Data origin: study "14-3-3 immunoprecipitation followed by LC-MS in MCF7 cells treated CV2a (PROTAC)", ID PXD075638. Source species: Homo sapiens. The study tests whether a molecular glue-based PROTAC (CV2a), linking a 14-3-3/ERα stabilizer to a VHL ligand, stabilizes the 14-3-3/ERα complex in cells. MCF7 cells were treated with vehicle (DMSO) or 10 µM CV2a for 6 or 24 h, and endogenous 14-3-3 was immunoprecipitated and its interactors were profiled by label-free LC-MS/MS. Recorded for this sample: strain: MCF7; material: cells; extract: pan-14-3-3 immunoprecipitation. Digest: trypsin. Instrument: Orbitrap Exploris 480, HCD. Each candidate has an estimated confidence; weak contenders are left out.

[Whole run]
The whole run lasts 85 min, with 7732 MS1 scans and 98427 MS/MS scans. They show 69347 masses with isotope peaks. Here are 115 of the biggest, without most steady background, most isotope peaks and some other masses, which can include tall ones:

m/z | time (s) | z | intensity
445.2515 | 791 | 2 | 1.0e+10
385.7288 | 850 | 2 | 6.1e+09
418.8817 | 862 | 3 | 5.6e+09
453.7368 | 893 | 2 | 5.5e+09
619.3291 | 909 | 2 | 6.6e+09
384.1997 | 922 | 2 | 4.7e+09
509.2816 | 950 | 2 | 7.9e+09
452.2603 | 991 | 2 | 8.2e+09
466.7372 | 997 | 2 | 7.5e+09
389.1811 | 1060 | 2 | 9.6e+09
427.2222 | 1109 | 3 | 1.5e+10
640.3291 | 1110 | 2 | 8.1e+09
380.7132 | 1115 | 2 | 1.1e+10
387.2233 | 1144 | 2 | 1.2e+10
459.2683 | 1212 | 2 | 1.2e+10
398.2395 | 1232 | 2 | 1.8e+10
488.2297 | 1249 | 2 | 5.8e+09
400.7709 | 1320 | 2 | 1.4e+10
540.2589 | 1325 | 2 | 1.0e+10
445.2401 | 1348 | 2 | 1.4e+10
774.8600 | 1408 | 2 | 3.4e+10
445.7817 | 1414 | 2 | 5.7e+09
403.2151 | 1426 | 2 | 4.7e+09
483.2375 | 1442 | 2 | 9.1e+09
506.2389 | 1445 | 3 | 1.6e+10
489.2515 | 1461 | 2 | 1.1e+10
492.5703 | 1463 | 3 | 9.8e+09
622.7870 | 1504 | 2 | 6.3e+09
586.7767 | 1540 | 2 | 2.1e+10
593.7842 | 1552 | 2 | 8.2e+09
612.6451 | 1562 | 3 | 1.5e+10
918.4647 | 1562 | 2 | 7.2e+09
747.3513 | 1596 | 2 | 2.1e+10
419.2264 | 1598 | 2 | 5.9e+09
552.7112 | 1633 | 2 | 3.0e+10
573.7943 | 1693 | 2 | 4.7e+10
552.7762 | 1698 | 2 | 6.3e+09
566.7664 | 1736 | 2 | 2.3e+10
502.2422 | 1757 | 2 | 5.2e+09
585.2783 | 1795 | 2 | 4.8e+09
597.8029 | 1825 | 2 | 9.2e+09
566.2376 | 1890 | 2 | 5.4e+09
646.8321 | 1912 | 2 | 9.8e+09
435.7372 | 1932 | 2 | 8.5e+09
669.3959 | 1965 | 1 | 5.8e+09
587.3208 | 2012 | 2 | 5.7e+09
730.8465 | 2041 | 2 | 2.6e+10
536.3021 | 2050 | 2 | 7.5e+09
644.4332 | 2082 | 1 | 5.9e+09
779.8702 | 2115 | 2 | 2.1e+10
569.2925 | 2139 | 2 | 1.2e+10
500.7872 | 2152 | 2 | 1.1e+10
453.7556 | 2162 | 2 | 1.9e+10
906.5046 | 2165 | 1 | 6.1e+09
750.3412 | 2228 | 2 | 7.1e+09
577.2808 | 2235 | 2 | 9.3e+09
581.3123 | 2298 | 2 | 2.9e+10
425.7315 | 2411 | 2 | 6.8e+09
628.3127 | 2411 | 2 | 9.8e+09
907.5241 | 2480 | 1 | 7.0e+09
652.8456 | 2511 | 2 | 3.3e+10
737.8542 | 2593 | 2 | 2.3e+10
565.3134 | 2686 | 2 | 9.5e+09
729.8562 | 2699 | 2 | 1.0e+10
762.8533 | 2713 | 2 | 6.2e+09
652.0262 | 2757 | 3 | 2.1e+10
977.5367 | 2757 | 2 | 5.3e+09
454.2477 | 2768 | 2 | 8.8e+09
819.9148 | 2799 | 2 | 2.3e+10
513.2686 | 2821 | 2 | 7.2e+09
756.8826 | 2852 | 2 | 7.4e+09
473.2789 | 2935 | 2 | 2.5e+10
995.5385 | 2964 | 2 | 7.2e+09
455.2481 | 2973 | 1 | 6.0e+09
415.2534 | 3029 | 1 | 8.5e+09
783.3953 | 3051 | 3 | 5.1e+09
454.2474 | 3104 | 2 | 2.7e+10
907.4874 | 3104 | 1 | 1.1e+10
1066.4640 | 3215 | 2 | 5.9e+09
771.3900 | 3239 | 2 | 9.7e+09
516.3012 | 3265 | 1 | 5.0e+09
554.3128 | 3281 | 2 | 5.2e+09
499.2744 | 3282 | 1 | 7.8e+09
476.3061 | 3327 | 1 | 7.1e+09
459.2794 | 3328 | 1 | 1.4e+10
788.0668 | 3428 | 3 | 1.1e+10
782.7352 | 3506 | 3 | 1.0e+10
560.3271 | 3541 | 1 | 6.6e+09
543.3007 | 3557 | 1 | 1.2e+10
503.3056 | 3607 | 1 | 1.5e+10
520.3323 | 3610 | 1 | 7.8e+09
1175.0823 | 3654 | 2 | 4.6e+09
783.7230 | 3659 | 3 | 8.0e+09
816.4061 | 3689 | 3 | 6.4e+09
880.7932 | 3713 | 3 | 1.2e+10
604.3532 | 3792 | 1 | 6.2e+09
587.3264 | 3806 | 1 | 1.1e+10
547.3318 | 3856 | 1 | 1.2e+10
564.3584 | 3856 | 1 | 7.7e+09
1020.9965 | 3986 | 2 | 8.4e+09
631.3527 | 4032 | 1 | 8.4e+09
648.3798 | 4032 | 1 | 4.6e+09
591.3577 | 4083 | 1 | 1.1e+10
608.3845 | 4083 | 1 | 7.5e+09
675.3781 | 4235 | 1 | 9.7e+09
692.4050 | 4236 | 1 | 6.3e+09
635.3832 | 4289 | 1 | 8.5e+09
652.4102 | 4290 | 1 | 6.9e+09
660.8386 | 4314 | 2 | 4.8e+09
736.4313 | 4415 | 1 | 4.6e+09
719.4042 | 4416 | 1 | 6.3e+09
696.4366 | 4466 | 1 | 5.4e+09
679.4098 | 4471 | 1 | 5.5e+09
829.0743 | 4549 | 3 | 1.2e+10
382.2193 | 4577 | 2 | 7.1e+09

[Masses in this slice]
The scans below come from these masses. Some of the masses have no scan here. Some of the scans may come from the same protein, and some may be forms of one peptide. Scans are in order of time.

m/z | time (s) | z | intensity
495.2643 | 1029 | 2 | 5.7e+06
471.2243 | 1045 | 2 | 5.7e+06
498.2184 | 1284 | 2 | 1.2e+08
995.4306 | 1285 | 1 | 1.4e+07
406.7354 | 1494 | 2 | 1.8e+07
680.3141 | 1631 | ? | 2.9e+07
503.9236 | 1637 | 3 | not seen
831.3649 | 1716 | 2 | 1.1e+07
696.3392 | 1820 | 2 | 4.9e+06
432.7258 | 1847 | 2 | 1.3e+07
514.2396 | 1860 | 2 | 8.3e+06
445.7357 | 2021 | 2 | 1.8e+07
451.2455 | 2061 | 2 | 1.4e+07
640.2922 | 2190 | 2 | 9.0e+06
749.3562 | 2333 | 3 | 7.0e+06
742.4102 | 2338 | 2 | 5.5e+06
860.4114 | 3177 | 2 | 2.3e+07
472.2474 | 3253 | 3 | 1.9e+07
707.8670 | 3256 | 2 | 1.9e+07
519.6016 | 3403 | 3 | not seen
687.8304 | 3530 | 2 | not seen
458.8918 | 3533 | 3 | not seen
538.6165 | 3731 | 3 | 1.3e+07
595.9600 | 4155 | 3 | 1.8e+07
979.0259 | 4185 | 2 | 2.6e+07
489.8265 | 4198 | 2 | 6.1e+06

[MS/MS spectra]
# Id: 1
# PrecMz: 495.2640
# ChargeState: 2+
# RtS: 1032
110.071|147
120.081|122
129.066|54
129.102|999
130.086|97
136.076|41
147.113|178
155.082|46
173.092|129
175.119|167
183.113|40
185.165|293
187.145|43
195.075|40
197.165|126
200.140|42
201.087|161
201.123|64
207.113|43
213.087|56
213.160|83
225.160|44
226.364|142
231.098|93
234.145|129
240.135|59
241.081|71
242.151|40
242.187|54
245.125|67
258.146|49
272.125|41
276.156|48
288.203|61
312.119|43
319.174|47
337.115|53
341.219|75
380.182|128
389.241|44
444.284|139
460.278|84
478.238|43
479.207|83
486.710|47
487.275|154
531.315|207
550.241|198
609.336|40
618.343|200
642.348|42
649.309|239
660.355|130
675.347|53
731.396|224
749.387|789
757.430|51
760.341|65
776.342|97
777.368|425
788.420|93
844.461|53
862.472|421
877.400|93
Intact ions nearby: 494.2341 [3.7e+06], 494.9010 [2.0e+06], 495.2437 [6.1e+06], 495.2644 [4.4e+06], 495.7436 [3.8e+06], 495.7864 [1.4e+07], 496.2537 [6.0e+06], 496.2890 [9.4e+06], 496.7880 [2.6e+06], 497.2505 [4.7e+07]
What it could be:
1. VIQVAC(+57.02)GSR (confident, 99%)
From: E3 ubiquitin-protein ligase HERC2 (HERC2, O95714)
Fragment ions: {"175.119": "y1", "185.165": "a2", "213.160": "b2", "231.098": "y4-H2O²⁺", "245.125": "y2-NH3", "319.174": "y3", "341.219": "b3", "380.182": "y7-H2O²⁺", "479.207": "y4", "550.241": "y5", "649.309": "y6", "760.341": "y7-NH3", "777.368": "y7"}
Likely co-fragmented peptide: EEAEAALEK/2 at m/z 495.24, with y1 147.113, y2 276.156, y3 389.241, y4 460.278, y5 531.315, y6 660.355, y7 731.396

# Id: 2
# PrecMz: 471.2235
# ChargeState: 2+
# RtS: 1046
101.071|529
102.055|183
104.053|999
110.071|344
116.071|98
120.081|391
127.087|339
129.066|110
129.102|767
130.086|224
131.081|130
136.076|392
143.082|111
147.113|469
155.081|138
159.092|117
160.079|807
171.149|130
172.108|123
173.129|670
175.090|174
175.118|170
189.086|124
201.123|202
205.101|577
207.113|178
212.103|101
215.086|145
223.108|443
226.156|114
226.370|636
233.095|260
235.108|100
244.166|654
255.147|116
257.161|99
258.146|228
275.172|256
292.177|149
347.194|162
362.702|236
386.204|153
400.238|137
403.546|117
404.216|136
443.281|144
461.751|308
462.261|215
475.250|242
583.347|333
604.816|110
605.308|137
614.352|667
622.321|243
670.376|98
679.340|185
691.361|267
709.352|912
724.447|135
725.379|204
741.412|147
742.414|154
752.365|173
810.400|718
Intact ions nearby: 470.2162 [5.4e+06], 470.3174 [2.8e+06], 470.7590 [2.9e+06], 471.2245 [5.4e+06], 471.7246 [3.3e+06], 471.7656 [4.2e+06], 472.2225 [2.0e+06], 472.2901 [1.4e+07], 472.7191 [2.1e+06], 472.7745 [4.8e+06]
What it could be:
1. MTSFAEQK (confident, 99%)
From: Calmodulin-regulated spectrin-associated protein 2 (CAMSAP2, Q08AD1)
Fragment ions: {"101.071": "Imm-Q", "102.055": "Imm-E", "104.053": "Imm-M", "120.081": "Imm-F", "129.102": "y1-H2O", "130.086": "y1-NH3", "147.113": "y1", "205.101": "a2", "215.086": "b2-H2O", "233.095": "b2", "257.161": "y2-H2O", "258.146": "y2-NH3", "275.172": "y2", "386.204": "y3-H2O", "404.216": "y3", "475.250": "y4", "622.321": "y5", "709.352": "y6", "810.400": "y7"}

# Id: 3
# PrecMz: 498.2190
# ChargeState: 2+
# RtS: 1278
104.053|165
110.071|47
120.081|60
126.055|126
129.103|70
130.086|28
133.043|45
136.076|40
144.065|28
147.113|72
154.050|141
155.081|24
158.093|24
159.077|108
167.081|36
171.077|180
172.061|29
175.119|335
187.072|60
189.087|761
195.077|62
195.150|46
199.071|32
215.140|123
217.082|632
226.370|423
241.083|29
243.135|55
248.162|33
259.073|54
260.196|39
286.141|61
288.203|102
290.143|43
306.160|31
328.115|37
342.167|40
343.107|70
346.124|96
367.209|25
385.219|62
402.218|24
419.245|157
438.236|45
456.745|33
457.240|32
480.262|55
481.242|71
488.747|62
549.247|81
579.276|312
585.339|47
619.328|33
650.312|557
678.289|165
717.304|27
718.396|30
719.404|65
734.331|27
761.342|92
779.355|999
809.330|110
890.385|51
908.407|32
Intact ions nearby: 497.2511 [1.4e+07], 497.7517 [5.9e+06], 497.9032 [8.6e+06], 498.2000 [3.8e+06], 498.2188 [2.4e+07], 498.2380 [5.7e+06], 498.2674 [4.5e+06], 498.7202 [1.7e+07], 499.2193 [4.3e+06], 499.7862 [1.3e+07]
What it could be:
1. SEEAC(+57.02)MLR (confident, 99%)
From: Kunitz-type protease inhibitor 2 (SPINT2, O43291)
Fragment ions: {"104.053": "Imm-M", "133.043": "Imm-C(cam)", "158.093": "y1-NH3", "175.119": "y1", "189.087": "a2", "199.071": "b2-H2O", "217.082": "b2", "288.203": "y2", "290.143": "y4²⁺", "328.115": "b3-H2O", "346.124": "b3", "402.218": "y3-NH3", "419.245": "y3", "579.276": "y4", "650.312": "y5", "761.342": "y6-H2O", "779.355": "y6", "890.385": "y7-H2O", "908.407": "y7"}

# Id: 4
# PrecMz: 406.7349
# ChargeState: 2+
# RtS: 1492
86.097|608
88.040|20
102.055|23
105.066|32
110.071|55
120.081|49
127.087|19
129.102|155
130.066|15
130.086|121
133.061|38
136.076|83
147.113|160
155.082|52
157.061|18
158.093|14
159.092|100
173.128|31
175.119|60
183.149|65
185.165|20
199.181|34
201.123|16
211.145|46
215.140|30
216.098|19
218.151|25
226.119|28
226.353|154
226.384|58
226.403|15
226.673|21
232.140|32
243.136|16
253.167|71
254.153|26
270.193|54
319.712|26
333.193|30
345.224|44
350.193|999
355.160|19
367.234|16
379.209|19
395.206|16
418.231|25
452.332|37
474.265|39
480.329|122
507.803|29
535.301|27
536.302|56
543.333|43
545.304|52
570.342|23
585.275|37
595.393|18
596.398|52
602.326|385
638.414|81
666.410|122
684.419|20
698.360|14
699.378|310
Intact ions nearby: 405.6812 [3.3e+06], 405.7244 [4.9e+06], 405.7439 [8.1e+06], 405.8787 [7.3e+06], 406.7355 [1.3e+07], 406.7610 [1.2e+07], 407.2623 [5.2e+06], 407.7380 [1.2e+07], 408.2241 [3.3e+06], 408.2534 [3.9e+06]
What it could be:
1. IPGAEGLR (confident, 99%)
From: E3 ubiquitin-protein ligase HERC2 (HERC2, O95714)
Fragment ions: {"86.097": "Imm-L/I", "102.055": "Imm-E", "127.087": "internal-PG-CO", "155.082": "internal-PG", "158.093": "y1-NH3", "175.119": "y1", "183.149": "a2", "211.145": "b2", "226.119": "internal-PGA", "270.193": "y2-H2O", "345.224": "y3", "350.193": "y7²⁺", "355.160": "internal-PGAE", "474.265": "y4", "545.304": "y5", "602.326": "y6", "699.378": "y7"}

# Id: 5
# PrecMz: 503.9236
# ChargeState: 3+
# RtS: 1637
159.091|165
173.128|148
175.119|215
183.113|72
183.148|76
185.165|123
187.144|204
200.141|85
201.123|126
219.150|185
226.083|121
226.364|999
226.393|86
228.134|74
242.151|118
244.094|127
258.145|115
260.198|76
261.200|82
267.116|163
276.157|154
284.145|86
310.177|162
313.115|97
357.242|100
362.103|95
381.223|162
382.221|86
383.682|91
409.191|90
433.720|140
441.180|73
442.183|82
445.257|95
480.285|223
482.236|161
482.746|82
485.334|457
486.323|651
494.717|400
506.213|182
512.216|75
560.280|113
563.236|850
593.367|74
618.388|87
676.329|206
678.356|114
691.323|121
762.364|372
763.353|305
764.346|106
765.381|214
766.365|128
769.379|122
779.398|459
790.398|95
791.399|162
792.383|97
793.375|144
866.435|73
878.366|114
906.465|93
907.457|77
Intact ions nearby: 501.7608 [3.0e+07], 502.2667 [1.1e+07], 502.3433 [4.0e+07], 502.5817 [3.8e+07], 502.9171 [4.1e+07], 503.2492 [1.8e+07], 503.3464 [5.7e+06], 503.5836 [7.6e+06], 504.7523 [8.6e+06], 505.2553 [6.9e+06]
What it could be:
1. RHDPLTVMDGVNR (fairly confident, 90%)
From: E3 ubiquitin-protein ligase HERC2 (HERC2, O95714)
Fragment ions: {"175.119": "y1", "276.157": "b2-H2O", "409.191": "b3", "445.257": "y4", "560.280": "y5", "691.323": "y6", "790.398": "y7"}

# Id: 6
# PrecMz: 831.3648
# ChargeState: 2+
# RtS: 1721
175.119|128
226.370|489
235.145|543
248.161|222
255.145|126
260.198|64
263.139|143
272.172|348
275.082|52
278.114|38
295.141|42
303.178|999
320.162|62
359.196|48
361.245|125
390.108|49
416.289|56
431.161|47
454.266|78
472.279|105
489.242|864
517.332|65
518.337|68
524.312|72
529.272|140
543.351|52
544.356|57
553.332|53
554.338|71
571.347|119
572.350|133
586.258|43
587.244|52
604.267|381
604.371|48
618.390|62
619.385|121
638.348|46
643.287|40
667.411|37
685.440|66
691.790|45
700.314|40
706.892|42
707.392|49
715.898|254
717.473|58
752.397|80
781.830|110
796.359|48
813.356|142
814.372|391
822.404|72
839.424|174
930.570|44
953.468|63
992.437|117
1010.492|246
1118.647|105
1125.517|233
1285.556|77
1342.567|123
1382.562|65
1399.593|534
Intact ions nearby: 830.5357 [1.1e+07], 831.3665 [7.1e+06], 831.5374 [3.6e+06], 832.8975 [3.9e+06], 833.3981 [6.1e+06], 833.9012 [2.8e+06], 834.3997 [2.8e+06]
What it could be:
1. VYGGC(+57.02)DGNSNNYLTK (confident, 99%)
From: Kunitz-type protease inhibitor 2 (SPINT2, O43291)
Fragment ions: {"235.145": "a2", "248.161": "y2", "263.139": "b2", "275.082": "internal-GGC(+57.02)", "278.114": "internal-YGG", "320.162": "b3", "361.245": "y3", "390.108": "internal-GGC(+57.02)D", "524.312": "y4", "638.348": "y5", "643.287": "y11²⁺", "691.790": "y13-NH3²⁺", "752.397": "y6", "781.830": "y14²⁺", "822.404": "y7-NH3", "839.424": "y7", "953.468": "y8", "1010.492": "y9", "1125.517": "y10", "1285.556": "y11", "1342.567": "y12", "1382.562": "y13-NH3", "1399.593": "y13"}

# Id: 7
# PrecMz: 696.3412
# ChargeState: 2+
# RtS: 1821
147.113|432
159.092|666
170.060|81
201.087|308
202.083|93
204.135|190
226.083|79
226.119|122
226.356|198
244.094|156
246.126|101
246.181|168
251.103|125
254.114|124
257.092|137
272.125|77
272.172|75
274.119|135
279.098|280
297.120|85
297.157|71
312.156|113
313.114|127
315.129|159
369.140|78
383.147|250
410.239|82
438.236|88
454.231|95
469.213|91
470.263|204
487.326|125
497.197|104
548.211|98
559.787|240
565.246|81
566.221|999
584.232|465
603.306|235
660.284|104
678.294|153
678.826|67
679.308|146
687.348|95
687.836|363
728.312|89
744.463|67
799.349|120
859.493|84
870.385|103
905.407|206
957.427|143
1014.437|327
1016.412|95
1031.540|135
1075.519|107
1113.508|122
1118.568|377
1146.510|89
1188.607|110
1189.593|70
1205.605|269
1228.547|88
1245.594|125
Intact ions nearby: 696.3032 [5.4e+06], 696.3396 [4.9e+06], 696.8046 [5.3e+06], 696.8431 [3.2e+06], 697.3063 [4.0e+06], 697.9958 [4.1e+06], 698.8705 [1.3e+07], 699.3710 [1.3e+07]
What it could be:
1. WSSGDDKEQLVK (confident, 99%)
From: Kunitz-type protease inhibitor 2 (SPINT2, O43291)
Fragment ions: {"147.113": "y1", "159.092": "Imm-W", "246.126": "a2", "246.181": "y2", "274.119": "b2", "470.263": "internal-EQLV", "487.326": "y4", "559.787": "y10²⁺", "565.246": "b10-NH3²⁺", "603.306": "y11²⁺", "687.836": "parent-NH3²⁺", "744.463": "y6", "859.493": "y7", "1031.540": "y9", "1118.568": "y10", "1146.510": "b10", "1205.605": "y11", "1228.547": "b11-NH3"}

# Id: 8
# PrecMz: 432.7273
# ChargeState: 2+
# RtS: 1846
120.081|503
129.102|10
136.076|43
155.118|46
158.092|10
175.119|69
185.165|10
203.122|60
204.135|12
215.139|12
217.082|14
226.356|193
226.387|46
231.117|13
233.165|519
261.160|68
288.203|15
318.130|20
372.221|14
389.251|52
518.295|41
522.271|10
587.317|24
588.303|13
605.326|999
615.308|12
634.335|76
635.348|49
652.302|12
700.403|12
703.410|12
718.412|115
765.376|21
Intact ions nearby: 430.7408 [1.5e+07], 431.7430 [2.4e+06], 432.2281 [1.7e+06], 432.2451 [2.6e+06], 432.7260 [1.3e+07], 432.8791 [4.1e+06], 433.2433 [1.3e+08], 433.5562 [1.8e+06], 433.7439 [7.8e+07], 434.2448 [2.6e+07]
What it could be:
1. VMSVC(+57.02)LR (fairly confident, 90%)
From: Epithelial discoidin domain-containing receptor 1 (DDR1, Q08345)
Fragment ions: {"158.092": "y1-NH3", "175.119": "y1", "203.122": "a2", "231.117": "b2", "288.203": "y2", "634.335": "y5", "765.376": "y6"}

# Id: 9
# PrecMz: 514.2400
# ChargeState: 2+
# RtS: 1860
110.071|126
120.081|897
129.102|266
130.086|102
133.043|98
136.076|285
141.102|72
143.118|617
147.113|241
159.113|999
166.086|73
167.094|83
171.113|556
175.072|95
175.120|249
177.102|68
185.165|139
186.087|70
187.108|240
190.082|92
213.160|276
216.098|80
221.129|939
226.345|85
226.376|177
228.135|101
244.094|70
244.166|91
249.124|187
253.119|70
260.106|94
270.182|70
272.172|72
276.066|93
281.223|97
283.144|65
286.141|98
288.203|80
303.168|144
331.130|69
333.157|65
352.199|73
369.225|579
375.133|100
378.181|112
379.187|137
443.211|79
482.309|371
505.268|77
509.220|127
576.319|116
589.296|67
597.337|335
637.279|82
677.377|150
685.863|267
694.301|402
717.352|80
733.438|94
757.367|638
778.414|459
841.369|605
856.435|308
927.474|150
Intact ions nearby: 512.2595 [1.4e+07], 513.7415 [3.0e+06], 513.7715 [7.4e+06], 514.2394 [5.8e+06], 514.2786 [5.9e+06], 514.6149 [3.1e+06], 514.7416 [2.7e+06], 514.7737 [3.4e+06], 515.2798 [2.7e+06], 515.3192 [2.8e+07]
What it could be:
1. SVFGQMC(+57.02)AK (confident, 99%)
From: E3 ubiquitin-protein ligase HERC2 (HERC2, O95714)
Fragment ions: {"120.081": "Imm-F", "129.102": "y1-H2O", "130.086": "y1-NH3", "133.043": "Imm-C(cam)", "147.113": "y1", "159.113": "a2", "187.108": "b2", "333.157": "internal-FGQ", "378.181": "y3", "509.220": "y4", "637.279": "y5", "694.301": "y6", "841.369": "y7"}

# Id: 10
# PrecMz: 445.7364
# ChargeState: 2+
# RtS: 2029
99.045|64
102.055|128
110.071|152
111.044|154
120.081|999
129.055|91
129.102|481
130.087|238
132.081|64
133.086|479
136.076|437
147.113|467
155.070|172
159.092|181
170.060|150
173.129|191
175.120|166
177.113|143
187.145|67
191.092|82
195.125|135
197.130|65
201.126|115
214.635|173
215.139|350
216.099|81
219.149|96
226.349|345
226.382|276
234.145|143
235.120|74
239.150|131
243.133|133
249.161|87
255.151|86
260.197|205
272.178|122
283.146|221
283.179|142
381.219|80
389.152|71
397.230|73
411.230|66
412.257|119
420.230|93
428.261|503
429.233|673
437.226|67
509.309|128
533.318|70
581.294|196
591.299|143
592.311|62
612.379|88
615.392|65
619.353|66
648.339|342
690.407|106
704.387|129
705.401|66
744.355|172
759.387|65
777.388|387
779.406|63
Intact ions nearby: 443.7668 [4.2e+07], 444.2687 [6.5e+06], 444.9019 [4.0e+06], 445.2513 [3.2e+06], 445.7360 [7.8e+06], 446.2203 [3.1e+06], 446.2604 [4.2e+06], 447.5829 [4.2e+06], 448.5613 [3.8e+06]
What it could be:
1. LEDIC(+57.02)LK (confident, 98%)
From: Calmodulin-regulated spectrin-associated protein 2 (CAMSAP2, Q08AD1)
Fragment ions: {"102.055": "Imm-E", "129.102": "y1-H2O", "130.087": "y1-NH3", "147.113": "y1", "215.139": "a2", "243.133": "b2", "260.197": "y2", "389.152": "internal-DIC(+57.02)", "420.230": "y3", "437.226": "parent-NH3²⁺", "533.318": "y4", "648.339": "y5", "744.355": "b6", "777.388": "y6"}

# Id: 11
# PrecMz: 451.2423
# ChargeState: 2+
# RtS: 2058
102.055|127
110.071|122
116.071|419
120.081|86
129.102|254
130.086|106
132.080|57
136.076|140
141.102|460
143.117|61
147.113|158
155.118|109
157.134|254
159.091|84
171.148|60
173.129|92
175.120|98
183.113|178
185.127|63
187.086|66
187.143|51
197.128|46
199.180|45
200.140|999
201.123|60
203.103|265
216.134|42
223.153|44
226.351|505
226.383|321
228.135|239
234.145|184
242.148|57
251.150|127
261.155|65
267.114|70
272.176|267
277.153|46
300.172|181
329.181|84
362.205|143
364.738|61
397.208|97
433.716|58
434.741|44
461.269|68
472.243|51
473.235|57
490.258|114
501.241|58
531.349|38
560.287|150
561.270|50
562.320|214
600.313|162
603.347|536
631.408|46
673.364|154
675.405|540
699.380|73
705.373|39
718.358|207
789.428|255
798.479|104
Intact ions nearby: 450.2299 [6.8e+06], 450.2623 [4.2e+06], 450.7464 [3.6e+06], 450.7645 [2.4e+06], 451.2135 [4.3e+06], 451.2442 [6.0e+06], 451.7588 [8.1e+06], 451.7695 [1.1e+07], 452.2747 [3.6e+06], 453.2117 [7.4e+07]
What it could be:
1. HLSYVVSP (fairly confident, 90%)
From: ERBB receptor feedback inhibitor 1 (ERRFI1, Q9UJM3)
Fragment ions: {"110.071": "Imm-H", "116.071": "y1", "136.076": "Imm-Y", "203.103": "y2", "223.153": "a2", "251.150": "b2", "501.241": "b4", "600.313": "b5", "699.380": "b6"}

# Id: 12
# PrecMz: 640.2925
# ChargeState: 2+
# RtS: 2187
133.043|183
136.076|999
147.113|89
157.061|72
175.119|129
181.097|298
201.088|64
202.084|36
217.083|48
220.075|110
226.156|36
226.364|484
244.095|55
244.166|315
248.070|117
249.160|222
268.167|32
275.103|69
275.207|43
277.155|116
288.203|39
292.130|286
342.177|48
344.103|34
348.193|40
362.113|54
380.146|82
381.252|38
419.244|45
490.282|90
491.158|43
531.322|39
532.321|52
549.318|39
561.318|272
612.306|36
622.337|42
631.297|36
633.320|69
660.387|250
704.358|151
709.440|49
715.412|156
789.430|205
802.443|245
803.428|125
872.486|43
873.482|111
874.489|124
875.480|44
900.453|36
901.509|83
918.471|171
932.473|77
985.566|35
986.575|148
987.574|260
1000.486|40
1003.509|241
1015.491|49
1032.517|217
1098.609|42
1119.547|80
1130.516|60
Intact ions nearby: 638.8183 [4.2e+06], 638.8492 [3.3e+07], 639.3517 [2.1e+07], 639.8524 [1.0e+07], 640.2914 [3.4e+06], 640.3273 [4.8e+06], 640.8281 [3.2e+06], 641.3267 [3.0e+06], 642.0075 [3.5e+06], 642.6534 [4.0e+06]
What it could be:
1. C(+57.02)SNEEVAAMIR (confident, 99%)
From: Inverted formin-2 (INF2, Q27J81)
Fragment ions: {"133.043": "a1", "175.119": "y1", "220.075": "a2", "248.070": "b2", "288.203": "y2", "344.103": "b3-H2O", "362.113": "b3", "419.244": "y3", "490.282": "y4", "491.158": "b4", "561.318": "y5", "660.387": "y6", "789.430": "y7", "900.453": "y8-H2O", "918.471": "y8", "1015.491": "y9-NH3", "1032.517": "y9", "1119.547": "y10"}

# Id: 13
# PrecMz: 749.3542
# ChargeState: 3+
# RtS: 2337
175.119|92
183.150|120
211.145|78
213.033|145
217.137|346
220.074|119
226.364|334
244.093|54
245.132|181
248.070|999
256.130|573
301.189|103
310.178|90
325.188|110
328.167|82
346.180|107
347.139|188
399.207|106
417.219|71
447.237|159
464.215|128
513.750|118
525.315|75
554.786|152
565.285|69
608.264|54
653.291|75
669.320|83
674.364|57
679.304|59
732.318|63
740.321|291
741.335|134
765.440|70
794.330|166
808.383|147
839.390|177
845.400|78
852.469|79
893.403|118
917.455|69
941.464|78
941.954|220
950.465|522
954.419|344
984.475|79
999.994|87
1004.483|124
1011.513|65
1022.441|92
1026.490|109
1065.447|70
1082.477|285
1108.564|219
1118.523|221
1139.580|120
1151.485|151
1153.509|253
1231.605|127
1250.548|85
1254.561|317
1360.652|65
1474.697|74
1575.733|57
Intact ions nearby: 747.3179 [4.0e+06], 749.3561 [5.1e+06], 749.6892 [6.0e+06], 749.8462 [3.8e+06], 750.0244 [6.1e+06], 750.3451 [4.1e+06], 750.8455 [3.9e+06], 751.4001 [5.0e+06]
What it could be:
1. SC(+57.02)VPLNTNELNSNENIHYK (confident, 99%)
From: Calmodulin-regulated spectrin-associated protein 2 (CAMSAP2, Q08AD1)
Fragment ions: {"220.074": "a2", "248.070": "b2", "310.178": "y2", "325.188": "internal-PLN", "347.139": "b3", "447.237": "y3", "669.320": "internal-PLNTNE", "674.364": "y5", "845.400": "y14²⁺", "917.455": "y7", "941.464": "y16-H2O²⁺", "941.954": "y16-NH3²⁺", "950.465": "y16²⁺", "999.994": "y17²⁺", "1004.483": "y8", "1118.523": "y9", "1231.605": "y10", "1360.652": "y11", "1474.697": "y12", "1575.733": "y13"}
Likely co-fragmented peptide: MLTAQDVSYDEAR/2 at m/z 749.84, with y1 175.119, b2 245.132, b3 346.180, b4 417.219, y5 653.291, y6 740.321, y7 839.390, y8 954.419, y9 1082.477, y10 1153.509, y11 1254.561

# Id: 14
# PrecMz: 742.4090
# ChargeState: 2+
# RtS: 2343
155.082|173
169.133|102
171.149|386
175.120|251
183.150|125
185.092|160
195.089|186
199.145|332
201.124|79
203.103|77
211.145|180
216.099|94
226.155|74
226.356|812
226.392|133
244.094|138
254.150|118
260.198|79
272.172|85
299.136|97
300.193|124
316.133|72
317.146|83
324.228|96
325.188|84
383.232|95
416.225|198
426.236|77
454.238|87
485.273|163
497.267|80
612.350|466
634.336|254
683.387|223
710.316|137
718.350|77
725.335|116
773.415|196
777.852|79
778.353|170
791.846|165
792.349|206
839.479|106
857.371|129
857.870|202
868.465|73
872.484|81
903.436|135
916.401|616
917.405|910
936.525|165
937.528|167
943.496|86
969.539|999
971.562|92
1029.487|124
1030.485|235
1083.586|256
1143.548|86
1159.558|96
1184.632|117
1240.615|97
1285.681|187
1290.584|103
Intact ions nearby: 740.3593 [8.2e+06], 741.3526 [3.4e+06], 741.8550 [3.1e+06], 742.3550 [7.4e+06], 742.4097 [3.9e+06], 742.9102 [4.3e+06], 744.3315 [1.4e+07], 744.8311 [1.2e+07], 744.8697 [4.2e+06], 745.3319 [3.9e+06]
What it could be:
1. VVTTNPVNNDGILK (confident, 99%)
From: Cadherin-1 (CDH1, P12830)
Fragment ions: {"171.149": "a2", "199.145": "b2", "260.198": "y2", "299.136": "internal-TTN-H2O", "300.193": "b3", "317.146": "internal-TTN", "383.232": "b4-H2O", "485.273": "y9²⁺", "634.336": "y12-H2O²⁺", "773.415": "y7", "872.484": "y8", "969.539": "y9", "1083.586": "y10", "1184.632": "y11", "1285.681": "y12"}

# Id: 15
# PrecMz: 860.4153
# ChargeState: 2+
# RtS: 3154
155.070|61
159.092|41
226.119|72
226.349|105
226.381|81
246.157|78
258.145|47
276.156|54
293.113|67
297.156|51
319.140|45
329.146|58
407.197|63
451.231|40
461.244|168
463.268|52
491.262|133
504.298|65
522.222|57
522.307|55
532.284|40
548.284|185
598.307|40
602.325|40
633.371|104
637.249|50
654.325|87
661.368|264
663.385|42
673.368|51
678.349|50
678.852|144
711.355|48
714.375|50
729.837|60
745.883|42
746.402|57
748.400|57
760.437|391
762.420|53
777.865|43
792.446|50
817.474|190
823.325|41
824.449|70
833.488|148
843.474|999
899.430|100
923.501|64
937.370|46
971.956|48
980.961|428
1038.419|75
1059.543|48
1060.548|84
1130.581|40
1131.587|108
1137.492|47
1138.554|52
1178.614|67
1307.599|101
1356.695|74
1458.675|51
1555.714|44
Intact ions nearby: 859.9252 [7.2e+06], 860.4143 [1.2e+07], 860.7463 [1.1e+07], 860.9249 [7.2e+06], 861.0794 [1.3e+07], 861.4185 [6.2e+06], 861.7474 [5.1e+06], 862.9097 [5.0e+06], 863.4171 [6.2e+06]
What it could be:
1. YEAPQ(+0.98)ATDGLAGALDAR (fairly confident, 90%)
From: Target of Myb1 membrane trafficking protein (TOM1, O60784)
Fragment ions: {"246.157": "y2", "293.113": "b2", "602.325": "y6", "673.368": "y7", "678.852": "y14²⁺", "843.474": "y9", "1059.543": "y11", "1130.581": "y12", "1356.695": "y14"}

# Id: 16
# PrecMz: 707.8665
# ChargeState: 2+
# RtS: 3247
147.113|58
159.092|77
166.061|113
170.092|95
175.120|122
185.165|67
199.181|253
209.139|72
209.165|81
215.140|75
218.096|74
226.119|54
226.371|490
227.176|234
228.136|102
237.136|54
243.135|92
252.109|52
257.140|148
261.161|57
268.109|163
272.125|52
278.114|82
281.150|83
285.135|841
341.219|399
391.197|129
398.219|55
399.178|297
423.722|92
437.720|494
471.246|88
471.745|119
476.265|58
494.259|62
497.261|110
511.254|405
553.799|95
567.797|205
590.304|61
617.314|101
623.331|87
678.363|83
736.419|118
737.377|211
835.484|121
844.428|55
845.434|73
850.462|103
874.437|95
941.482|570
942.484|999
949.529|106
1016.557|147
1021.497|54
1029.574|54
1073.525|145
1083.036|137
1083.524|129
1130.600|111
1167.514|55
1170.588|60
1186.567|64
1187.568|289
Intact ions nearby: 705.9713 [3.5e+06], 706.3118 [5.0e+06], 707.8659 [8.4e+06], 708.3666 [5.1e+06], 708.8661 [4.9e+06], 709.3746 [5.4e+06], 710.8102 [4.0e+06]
What it could be:
1. FHNPQIHFLVY (confident, 99%)
From: Cadherin-1 (CDH1, P12830)
Fragment ions: {"257.140": "a2", "281.150": "y2", "285.135": "b2", "398.219": "internal-IHF", "399.178": "b3", "437.720": "b7²⁺", "476.265": "internal-PQIH", "511.254": "b8²⁺", "567.797": "b9²⁺", "623.331": "internal-PQIHF", "678.363": "y5", "736.419": "internal-PQIHFL", "737.377": "b6", "874.437": "b7", "1016.557": "y8", "1021.497": "b8", "1130.600": "y9"}

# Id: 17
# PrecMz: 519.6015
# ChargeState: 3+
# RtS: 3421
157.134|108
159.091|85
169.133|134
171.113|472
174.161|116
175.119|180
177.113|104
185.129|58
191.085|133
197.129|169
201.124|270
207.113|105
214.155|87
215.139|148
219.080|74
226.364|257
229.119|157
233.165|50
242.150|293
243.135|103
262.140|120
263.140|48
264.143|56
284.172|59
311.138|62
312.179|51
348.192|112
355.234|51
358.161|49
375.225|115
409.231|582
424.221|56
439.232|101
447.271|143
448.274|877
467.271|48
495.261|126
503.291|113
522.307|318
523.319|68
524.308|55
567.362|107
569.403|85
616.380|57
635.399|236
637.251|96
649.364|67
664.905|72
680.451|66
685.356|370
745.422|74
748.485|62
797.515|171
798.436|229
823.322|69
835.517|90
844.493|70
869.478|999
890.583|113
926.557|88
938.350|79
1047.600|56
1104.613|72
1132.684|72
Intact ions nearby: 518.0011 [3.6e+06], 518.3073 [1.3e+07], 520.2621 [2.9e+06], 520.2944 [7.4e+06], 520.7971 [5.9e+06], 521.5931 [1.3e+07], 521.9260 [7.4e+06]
What it could be:
1. MSSFGPDSLLLPHR (confident, 99%)
From: E3 ubiquitin-protein ligase HERC2 (HERC2, O95714)
Fragment ions: {"175.119": "y1", "191.085": "a2", "219.080": "b2", "312.179": "y2", "409.231": "y3", "524.308": "y9²⁺", "635.399": "y5", "748.485": "y6", "835.517": "y7", "1047.600": "y9", "1104.613": "y10"}
Likely co-fragmented peptide: AVALYFIDK/2 at m/z 520.30, with b2 171.113, b3 242.150, y2 262.140, b4 355.234, y3 375.225, y5 685.356, y6 798.436, y7 869.478

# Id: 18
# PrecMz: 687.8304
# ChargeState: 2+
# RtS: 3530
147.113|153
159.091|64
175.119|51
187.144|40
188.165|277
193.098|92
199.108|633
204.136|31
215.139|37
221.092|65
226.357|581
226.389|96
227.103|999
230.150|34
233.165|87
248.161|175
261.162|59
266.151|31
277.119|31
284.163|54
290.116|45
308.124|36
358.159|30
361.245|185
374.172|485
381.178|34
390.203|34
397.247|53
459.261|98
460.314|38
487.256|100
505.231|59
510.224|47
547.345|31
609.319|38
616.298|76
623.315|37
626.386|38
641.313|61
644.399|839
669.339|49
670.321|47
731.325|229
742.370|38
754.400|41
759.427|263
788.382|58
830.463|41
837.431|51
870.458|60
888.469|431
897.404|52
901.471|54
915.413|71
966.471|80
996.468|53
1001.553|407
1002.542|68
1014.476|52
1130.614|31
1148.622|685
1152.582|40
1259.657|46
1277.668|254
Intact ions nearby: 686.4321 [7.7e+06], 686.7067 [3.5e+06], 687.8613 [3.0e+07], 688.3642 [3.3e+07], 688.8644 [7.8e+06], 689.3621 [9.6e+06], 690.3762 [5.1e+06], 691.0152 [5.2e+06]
What it could be:
1. DQWFHSLQWK (tentative, 40%)
From: C-Maf-inducing protein (CMIP, Q8IY22), if the peptide is right
Fragment ions: {"147.113": "y1", "159.091": "Imm-W", "897.404": "b7-NH3", "1259.657": "y9"}
Likely co-fragmented peptide: PEFLEDPSVLTK/2 at m/z 687.86, with b2 227.103, y2 248.161, y3 361.245, b3 374.172, y4 460.314, b4 487.256, y5 547.345, b5 616.298, y6 644.399, b6 731.325, y7 759.427, y8 888.469, b8 915.413, y9 1001.553, b9 1014.476, y10 1148.622, y11 1277.668

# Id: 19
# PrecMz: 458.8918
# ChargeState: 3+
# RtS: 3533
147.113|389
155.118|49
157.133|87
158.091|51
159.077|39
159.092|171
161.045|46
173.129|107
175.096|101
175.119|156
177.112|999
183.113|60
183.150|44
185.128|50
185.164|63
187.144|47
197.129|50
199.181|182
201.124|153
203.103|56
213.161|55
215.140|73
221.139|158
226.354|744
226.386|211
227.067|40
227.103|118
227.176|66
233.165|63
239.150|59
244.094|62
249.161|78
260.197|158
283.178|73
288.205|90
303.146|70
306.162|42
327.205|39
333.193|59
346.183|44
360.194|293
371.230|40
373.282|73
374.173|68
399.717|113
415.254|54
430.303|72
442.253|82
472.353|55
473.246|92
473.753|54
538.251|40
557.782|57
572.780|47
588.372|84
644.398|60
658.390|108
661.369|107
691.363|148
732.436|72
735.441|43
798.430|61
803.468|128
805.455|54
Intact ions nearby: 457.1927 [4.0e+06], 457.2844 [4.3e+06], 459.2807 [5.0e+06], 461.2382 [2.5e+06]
What it could be:
1. DQWFHSLQWK (confident, 99%)
From: C-Maf-inducing protein (CMIP, Q8IY22)
Fragment ions: {"147.113": "y1", "159.092": "Imm-W", "227.067": "b2-NH3", "244.094": "b2", "333.193": "y2", "399.717": "y6²⁺", "473.246": "y7²⁺", "557.782": "y8-NH3²⁺", "661.369": "y5", "798.430": "y6"}

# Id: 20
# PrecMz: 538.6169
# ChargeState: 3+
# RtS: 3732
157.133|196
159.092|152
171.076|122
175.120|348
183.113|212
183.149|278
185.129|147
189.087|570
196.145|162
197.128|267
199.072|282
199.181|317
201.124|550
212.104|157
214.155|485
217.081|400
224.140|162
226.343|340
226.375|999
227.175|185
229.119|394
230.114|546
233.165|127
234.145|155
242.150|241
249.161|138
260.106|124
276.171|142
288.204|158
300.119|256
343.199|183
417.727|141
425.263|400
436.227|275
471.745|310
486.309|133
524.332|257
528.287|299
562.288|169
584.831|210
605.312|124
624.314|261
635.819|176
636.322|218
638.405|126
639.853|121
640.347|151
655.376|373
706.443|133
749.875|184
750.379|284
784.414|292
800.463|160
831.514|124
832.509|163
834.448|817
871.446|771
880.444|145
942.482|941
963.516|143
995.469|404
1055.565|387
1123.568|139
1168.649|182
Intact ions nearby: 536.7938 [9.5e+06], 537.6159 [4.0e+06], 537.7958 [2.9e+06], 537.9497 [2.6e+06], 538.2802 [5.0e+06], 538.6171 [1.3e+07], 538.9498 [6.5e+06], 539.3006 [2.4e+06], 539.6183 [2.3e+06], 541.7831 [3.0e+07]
What it could be:
1. DTTQLLASEMVHLR (confident, 99%)
From: Calmodulin-regulated spectrin-associated protein 2 (CAMSAP2, Q08AD1)
Fragment ions: {"175.120": "y1", "189.087": "a2", "199.072": "b2-H2O", "217.081": "b2", "288.204": "y2", "300.119": "b3-H2O", "343.199": "internal-TQL", "425.263": "y3", "436.227": "y7²⁺", "471.745": "y8²⁺", "524.332": "y4", "528.287": "y9²⁺", "584.831": "y10²⁺", "639.853": "y11-H2O²⁺", "640.347": "y11-NH3²⁺", "655.376": "y5", "784.414": "y6", "871.446": "y7", "942.482": "y8", "1055.565": "y9", "1168.649": "y10"}

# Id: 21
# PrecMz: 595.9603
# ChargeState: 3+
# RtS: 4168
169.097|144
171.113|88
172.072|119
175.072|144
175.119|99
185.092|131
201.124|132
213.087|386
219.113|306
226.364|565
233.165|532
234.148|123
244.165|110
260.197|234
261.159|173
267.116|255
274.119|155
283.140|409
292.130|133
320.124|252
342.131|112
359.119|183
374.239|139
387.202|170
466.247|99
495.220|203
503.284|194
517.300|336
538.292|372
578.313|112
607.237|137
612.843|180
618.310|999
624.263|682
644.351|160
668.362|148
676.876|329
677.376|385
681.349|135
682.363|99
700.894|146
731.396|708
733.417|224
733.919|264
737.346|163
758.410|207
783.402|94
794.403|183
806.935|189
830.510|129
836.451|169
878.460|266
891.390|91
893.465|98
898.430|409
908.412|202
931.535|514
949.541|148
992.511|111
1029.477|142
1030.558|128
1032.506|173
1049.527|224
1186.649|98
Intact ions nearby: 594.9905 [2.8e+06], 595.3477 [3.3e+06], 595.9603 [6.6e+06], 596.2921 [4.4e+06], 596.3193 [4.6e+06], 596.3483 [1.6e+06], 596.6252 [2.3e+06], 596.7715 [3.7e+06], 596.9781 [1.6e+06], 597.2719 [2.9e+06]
What it could be:
1. PANPDEIGNFIDENLK (confident, 99%)
From: Cadherin-1 (CDH1, P12830)
Fragment ions: {"169.097": "b2", "260.197": "y2", "283.140": "b3", "342.131": "internal-PDE", "359.119": "internal-DEN", "374.239": "y3", "495.220": "b5", "503.284": "y4", "607.237": "b6-NH3", "618.310": "y5", "624.263": "b6", "731.396": "y6", "737.346": "b7", "878.460": "y7", "891.390": "b9-NH3", "908.412": "b9", "992.511": "y8", "1032.506": "y9-NH3", "1049.527": "y9"}

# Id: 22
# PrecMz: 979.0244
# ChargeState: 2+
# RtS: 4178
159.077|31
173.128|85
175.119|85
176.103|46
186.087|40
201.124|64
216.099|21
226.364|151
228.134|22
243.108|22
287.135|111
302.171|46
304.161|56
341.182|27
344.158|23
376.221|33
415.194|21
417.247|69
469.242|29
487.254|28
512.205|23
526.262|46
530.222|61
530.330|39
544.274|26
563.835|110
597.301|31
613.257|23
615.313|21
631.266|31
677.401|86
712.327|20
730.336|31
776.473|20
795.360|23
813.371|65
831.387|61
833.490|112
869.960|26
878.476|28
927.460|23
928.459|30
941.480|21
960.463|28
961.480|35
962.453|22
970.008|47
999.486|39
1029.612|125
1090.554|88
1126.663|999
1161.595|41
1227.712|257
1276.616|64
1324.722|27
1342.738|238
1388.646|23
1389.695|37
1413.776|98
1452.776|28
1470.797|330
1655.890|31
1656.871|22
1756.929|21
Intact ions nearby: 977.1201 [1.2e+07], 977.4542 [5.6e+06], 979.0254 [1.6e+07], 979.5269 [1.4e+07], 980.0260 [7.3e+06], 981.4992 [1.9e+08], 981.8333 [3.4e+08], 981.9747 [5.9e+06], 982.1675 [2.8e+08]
What it could be:
1. SITGQGADTPPVGVFIIER (confident, 99%)
From: Cadherin-1 (CDH1, P12830)
Fragment ions: {"159.077": "internal-TG", "173.128": "a2", "175.119": "y1", "186.087": "internal-GQ", "201.124": "b2", "243.108": "internal-GQG", "287.135": "y2-NH3", "302.171": "b3", "304.161": "y2", "341.182": "b4-H2O", "344.158": "internal-TGQG", "417.247": "y3", "469.242": "b5-H2O", "487.254": "b5", "526.262": "b6-H2O", "530.330": "y4", "544.274": "b6", "563.835": "y10²⁺", "597.301": "b7-H2O", "615.313": "b7", "677.401": "y5", "712.327": "b8-H2O", "730.336": "b8", "776.473": "y6", "813.371": "b9-H2O", "831.387": "b9", "833.490": "y7", "869.960": "y17-H2O²⁺", "1029.612": "y9", "1126.663": "y10", "1227.712": "y11", "1324.722": "y12-H2O", "1342.738": "y12", "1413.776": "y13", "1452.776": "y14-H2O", "1470.797": "y14", "1655.890": "y16", "1756.929": "y17"}

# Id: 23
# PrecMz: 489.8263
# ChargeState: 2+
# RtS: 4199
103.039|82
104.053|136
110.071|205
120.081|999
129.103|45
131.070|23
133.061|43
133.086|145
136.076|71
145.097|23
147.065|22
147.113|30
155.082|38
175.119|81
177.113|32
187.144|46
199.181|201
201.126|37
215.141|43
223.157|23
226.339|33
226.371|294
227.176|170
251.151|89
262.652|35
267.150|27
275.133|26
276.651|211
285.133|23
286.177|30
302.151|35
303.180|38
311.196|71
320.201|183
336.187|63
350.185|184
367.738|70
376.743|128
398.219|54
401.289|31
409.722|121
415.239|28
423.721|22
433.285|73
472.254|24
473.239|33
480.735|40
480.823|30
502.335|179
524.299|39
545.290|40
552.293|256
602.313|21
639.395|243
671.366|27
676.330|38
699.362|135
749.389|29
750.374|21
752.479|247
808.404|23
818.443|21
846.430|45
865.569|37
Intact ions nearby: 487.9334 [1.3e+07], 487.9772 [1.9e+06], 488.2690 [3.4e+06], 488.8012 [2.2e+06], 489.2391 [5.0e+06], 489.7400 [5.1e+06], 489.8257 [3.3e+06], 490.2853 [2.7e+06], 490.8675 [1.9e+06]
What it could be:
1. LLLHTLLR (confident, 99%)
From: Fatty acid synthase (FASN, P49327)
Fragment ions: {"110.071": "Imm-H", "175.119": "y1", "199.181": "a2", "227.176": "b2", "311.196": "y5-H2O²⁺", "320.201": "y5²⁺", "367.738": "y6-H2O²⁺", "376.743": "y6²⁺", "401.289": "y3", "433.285": "y7²⁺", "480.823": "parent-H2O²⁺", "502.335": "y4", "639.395": "y5", "752.479": "y6", "865.569": "y7"}

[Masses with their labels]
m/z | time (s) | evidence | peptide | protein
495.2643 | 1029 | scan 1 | VIQVAC(+57.02)GSR | HERC2
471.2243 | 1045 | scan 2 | MTSFAEQK | CAMSAP2
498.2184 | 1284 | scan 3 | SEEAC(+57.02)MLR | SPINT2
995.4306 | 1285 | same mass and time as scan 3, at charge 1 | SEEAC(+57.02)MLR | SPINT2
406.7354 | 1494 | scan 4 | IPGAEGLR | HERC2
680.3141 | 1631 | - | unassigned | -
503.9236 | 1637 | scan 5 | RHDPLTVMDGVNR | HERC2
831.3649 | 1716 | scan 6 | VYGGC(+57.02)DGNSNNYLTK | SPINT2
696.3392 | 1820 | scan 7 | WSSGDDKEQLVK | SPINT2
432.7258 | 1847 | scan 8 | VMSVC(+57.02)LR | DDR1
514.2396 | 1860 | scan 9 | SVFGQMC(+57.02)AK | HERC2
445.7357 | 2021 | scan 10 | LEDIC(+57.02)LK | CAMSAP2
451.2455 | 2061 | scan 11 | HLSYVVSP | ERRFI1
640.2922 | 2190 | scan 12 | C(+57.02)SNEEVAAMIR | INF2
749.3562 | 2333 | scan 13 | SC(+57.02)VPLNTNELNSNENIHYK | CAMSAP2
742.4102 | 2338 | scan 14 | VVTTNPVNNDGILK | CDH1
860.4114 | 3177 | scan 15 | YEAPQ(+0.98)ATDGLAGALDAR | TOM1
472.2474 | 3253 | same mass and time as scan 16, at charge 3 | FHNPQIHFLVY | CDH1
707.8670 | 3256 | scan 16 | FHNPQIHFLVY | CDH1
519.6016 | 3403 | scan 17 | MSSFGPDSLLLPHR | HERC2
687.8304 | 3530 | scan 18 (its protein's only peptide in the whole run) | DQWFHSLQWK (only a guess) | CMIP, if the peptide is right (rests on one peptide)
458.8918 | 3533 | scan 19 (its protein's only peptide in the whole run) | DQWFHSLQWK | CMIP (rests on one peptide)
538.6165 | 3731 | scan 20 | DTTQLLASEMVHLR | CAMSAP2
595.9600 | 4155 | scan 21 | PANPDEIGNFIDENLK | CDH1
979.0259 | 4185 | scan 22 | SITGQGADTPPVGVFIIER | CDH1
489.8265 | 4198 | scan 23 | LLLHTLLR | FASN

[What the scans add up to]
- Scans 1, 4, 5, 9 and 17: 5 peptides of E3 ubiquitin-protein ligase HERC2 (HERC2, O95714). These scans cover residues 3153-3161, 3632-3639, 3651-3663 and 4442-4464 of its 4834 residues.
- Scans 2, 10, 13 and 20: 4 peptides of Calmodulin-regulated spectrin-associated protein 2 (CAMSAP2, Q08AD1). These scans cover residues 272-278, 511-529, 697-704 and 752-765 of its 1489 residues.
- Scans 3, 6 and 7: 3 peptides of Kunitz-type protease inhibitor 2 (SPINT2, O43291). These scans cover residues 67-81, 175-182 and 236-247 of its 252 residues.
- Scans 14, 16, 21 and 22: 4 peptides of Cadherin-1 (CDH1, P12830). These scans cover residues 91-101, 191-209, 424-437 and 801-816 of its 882 residues.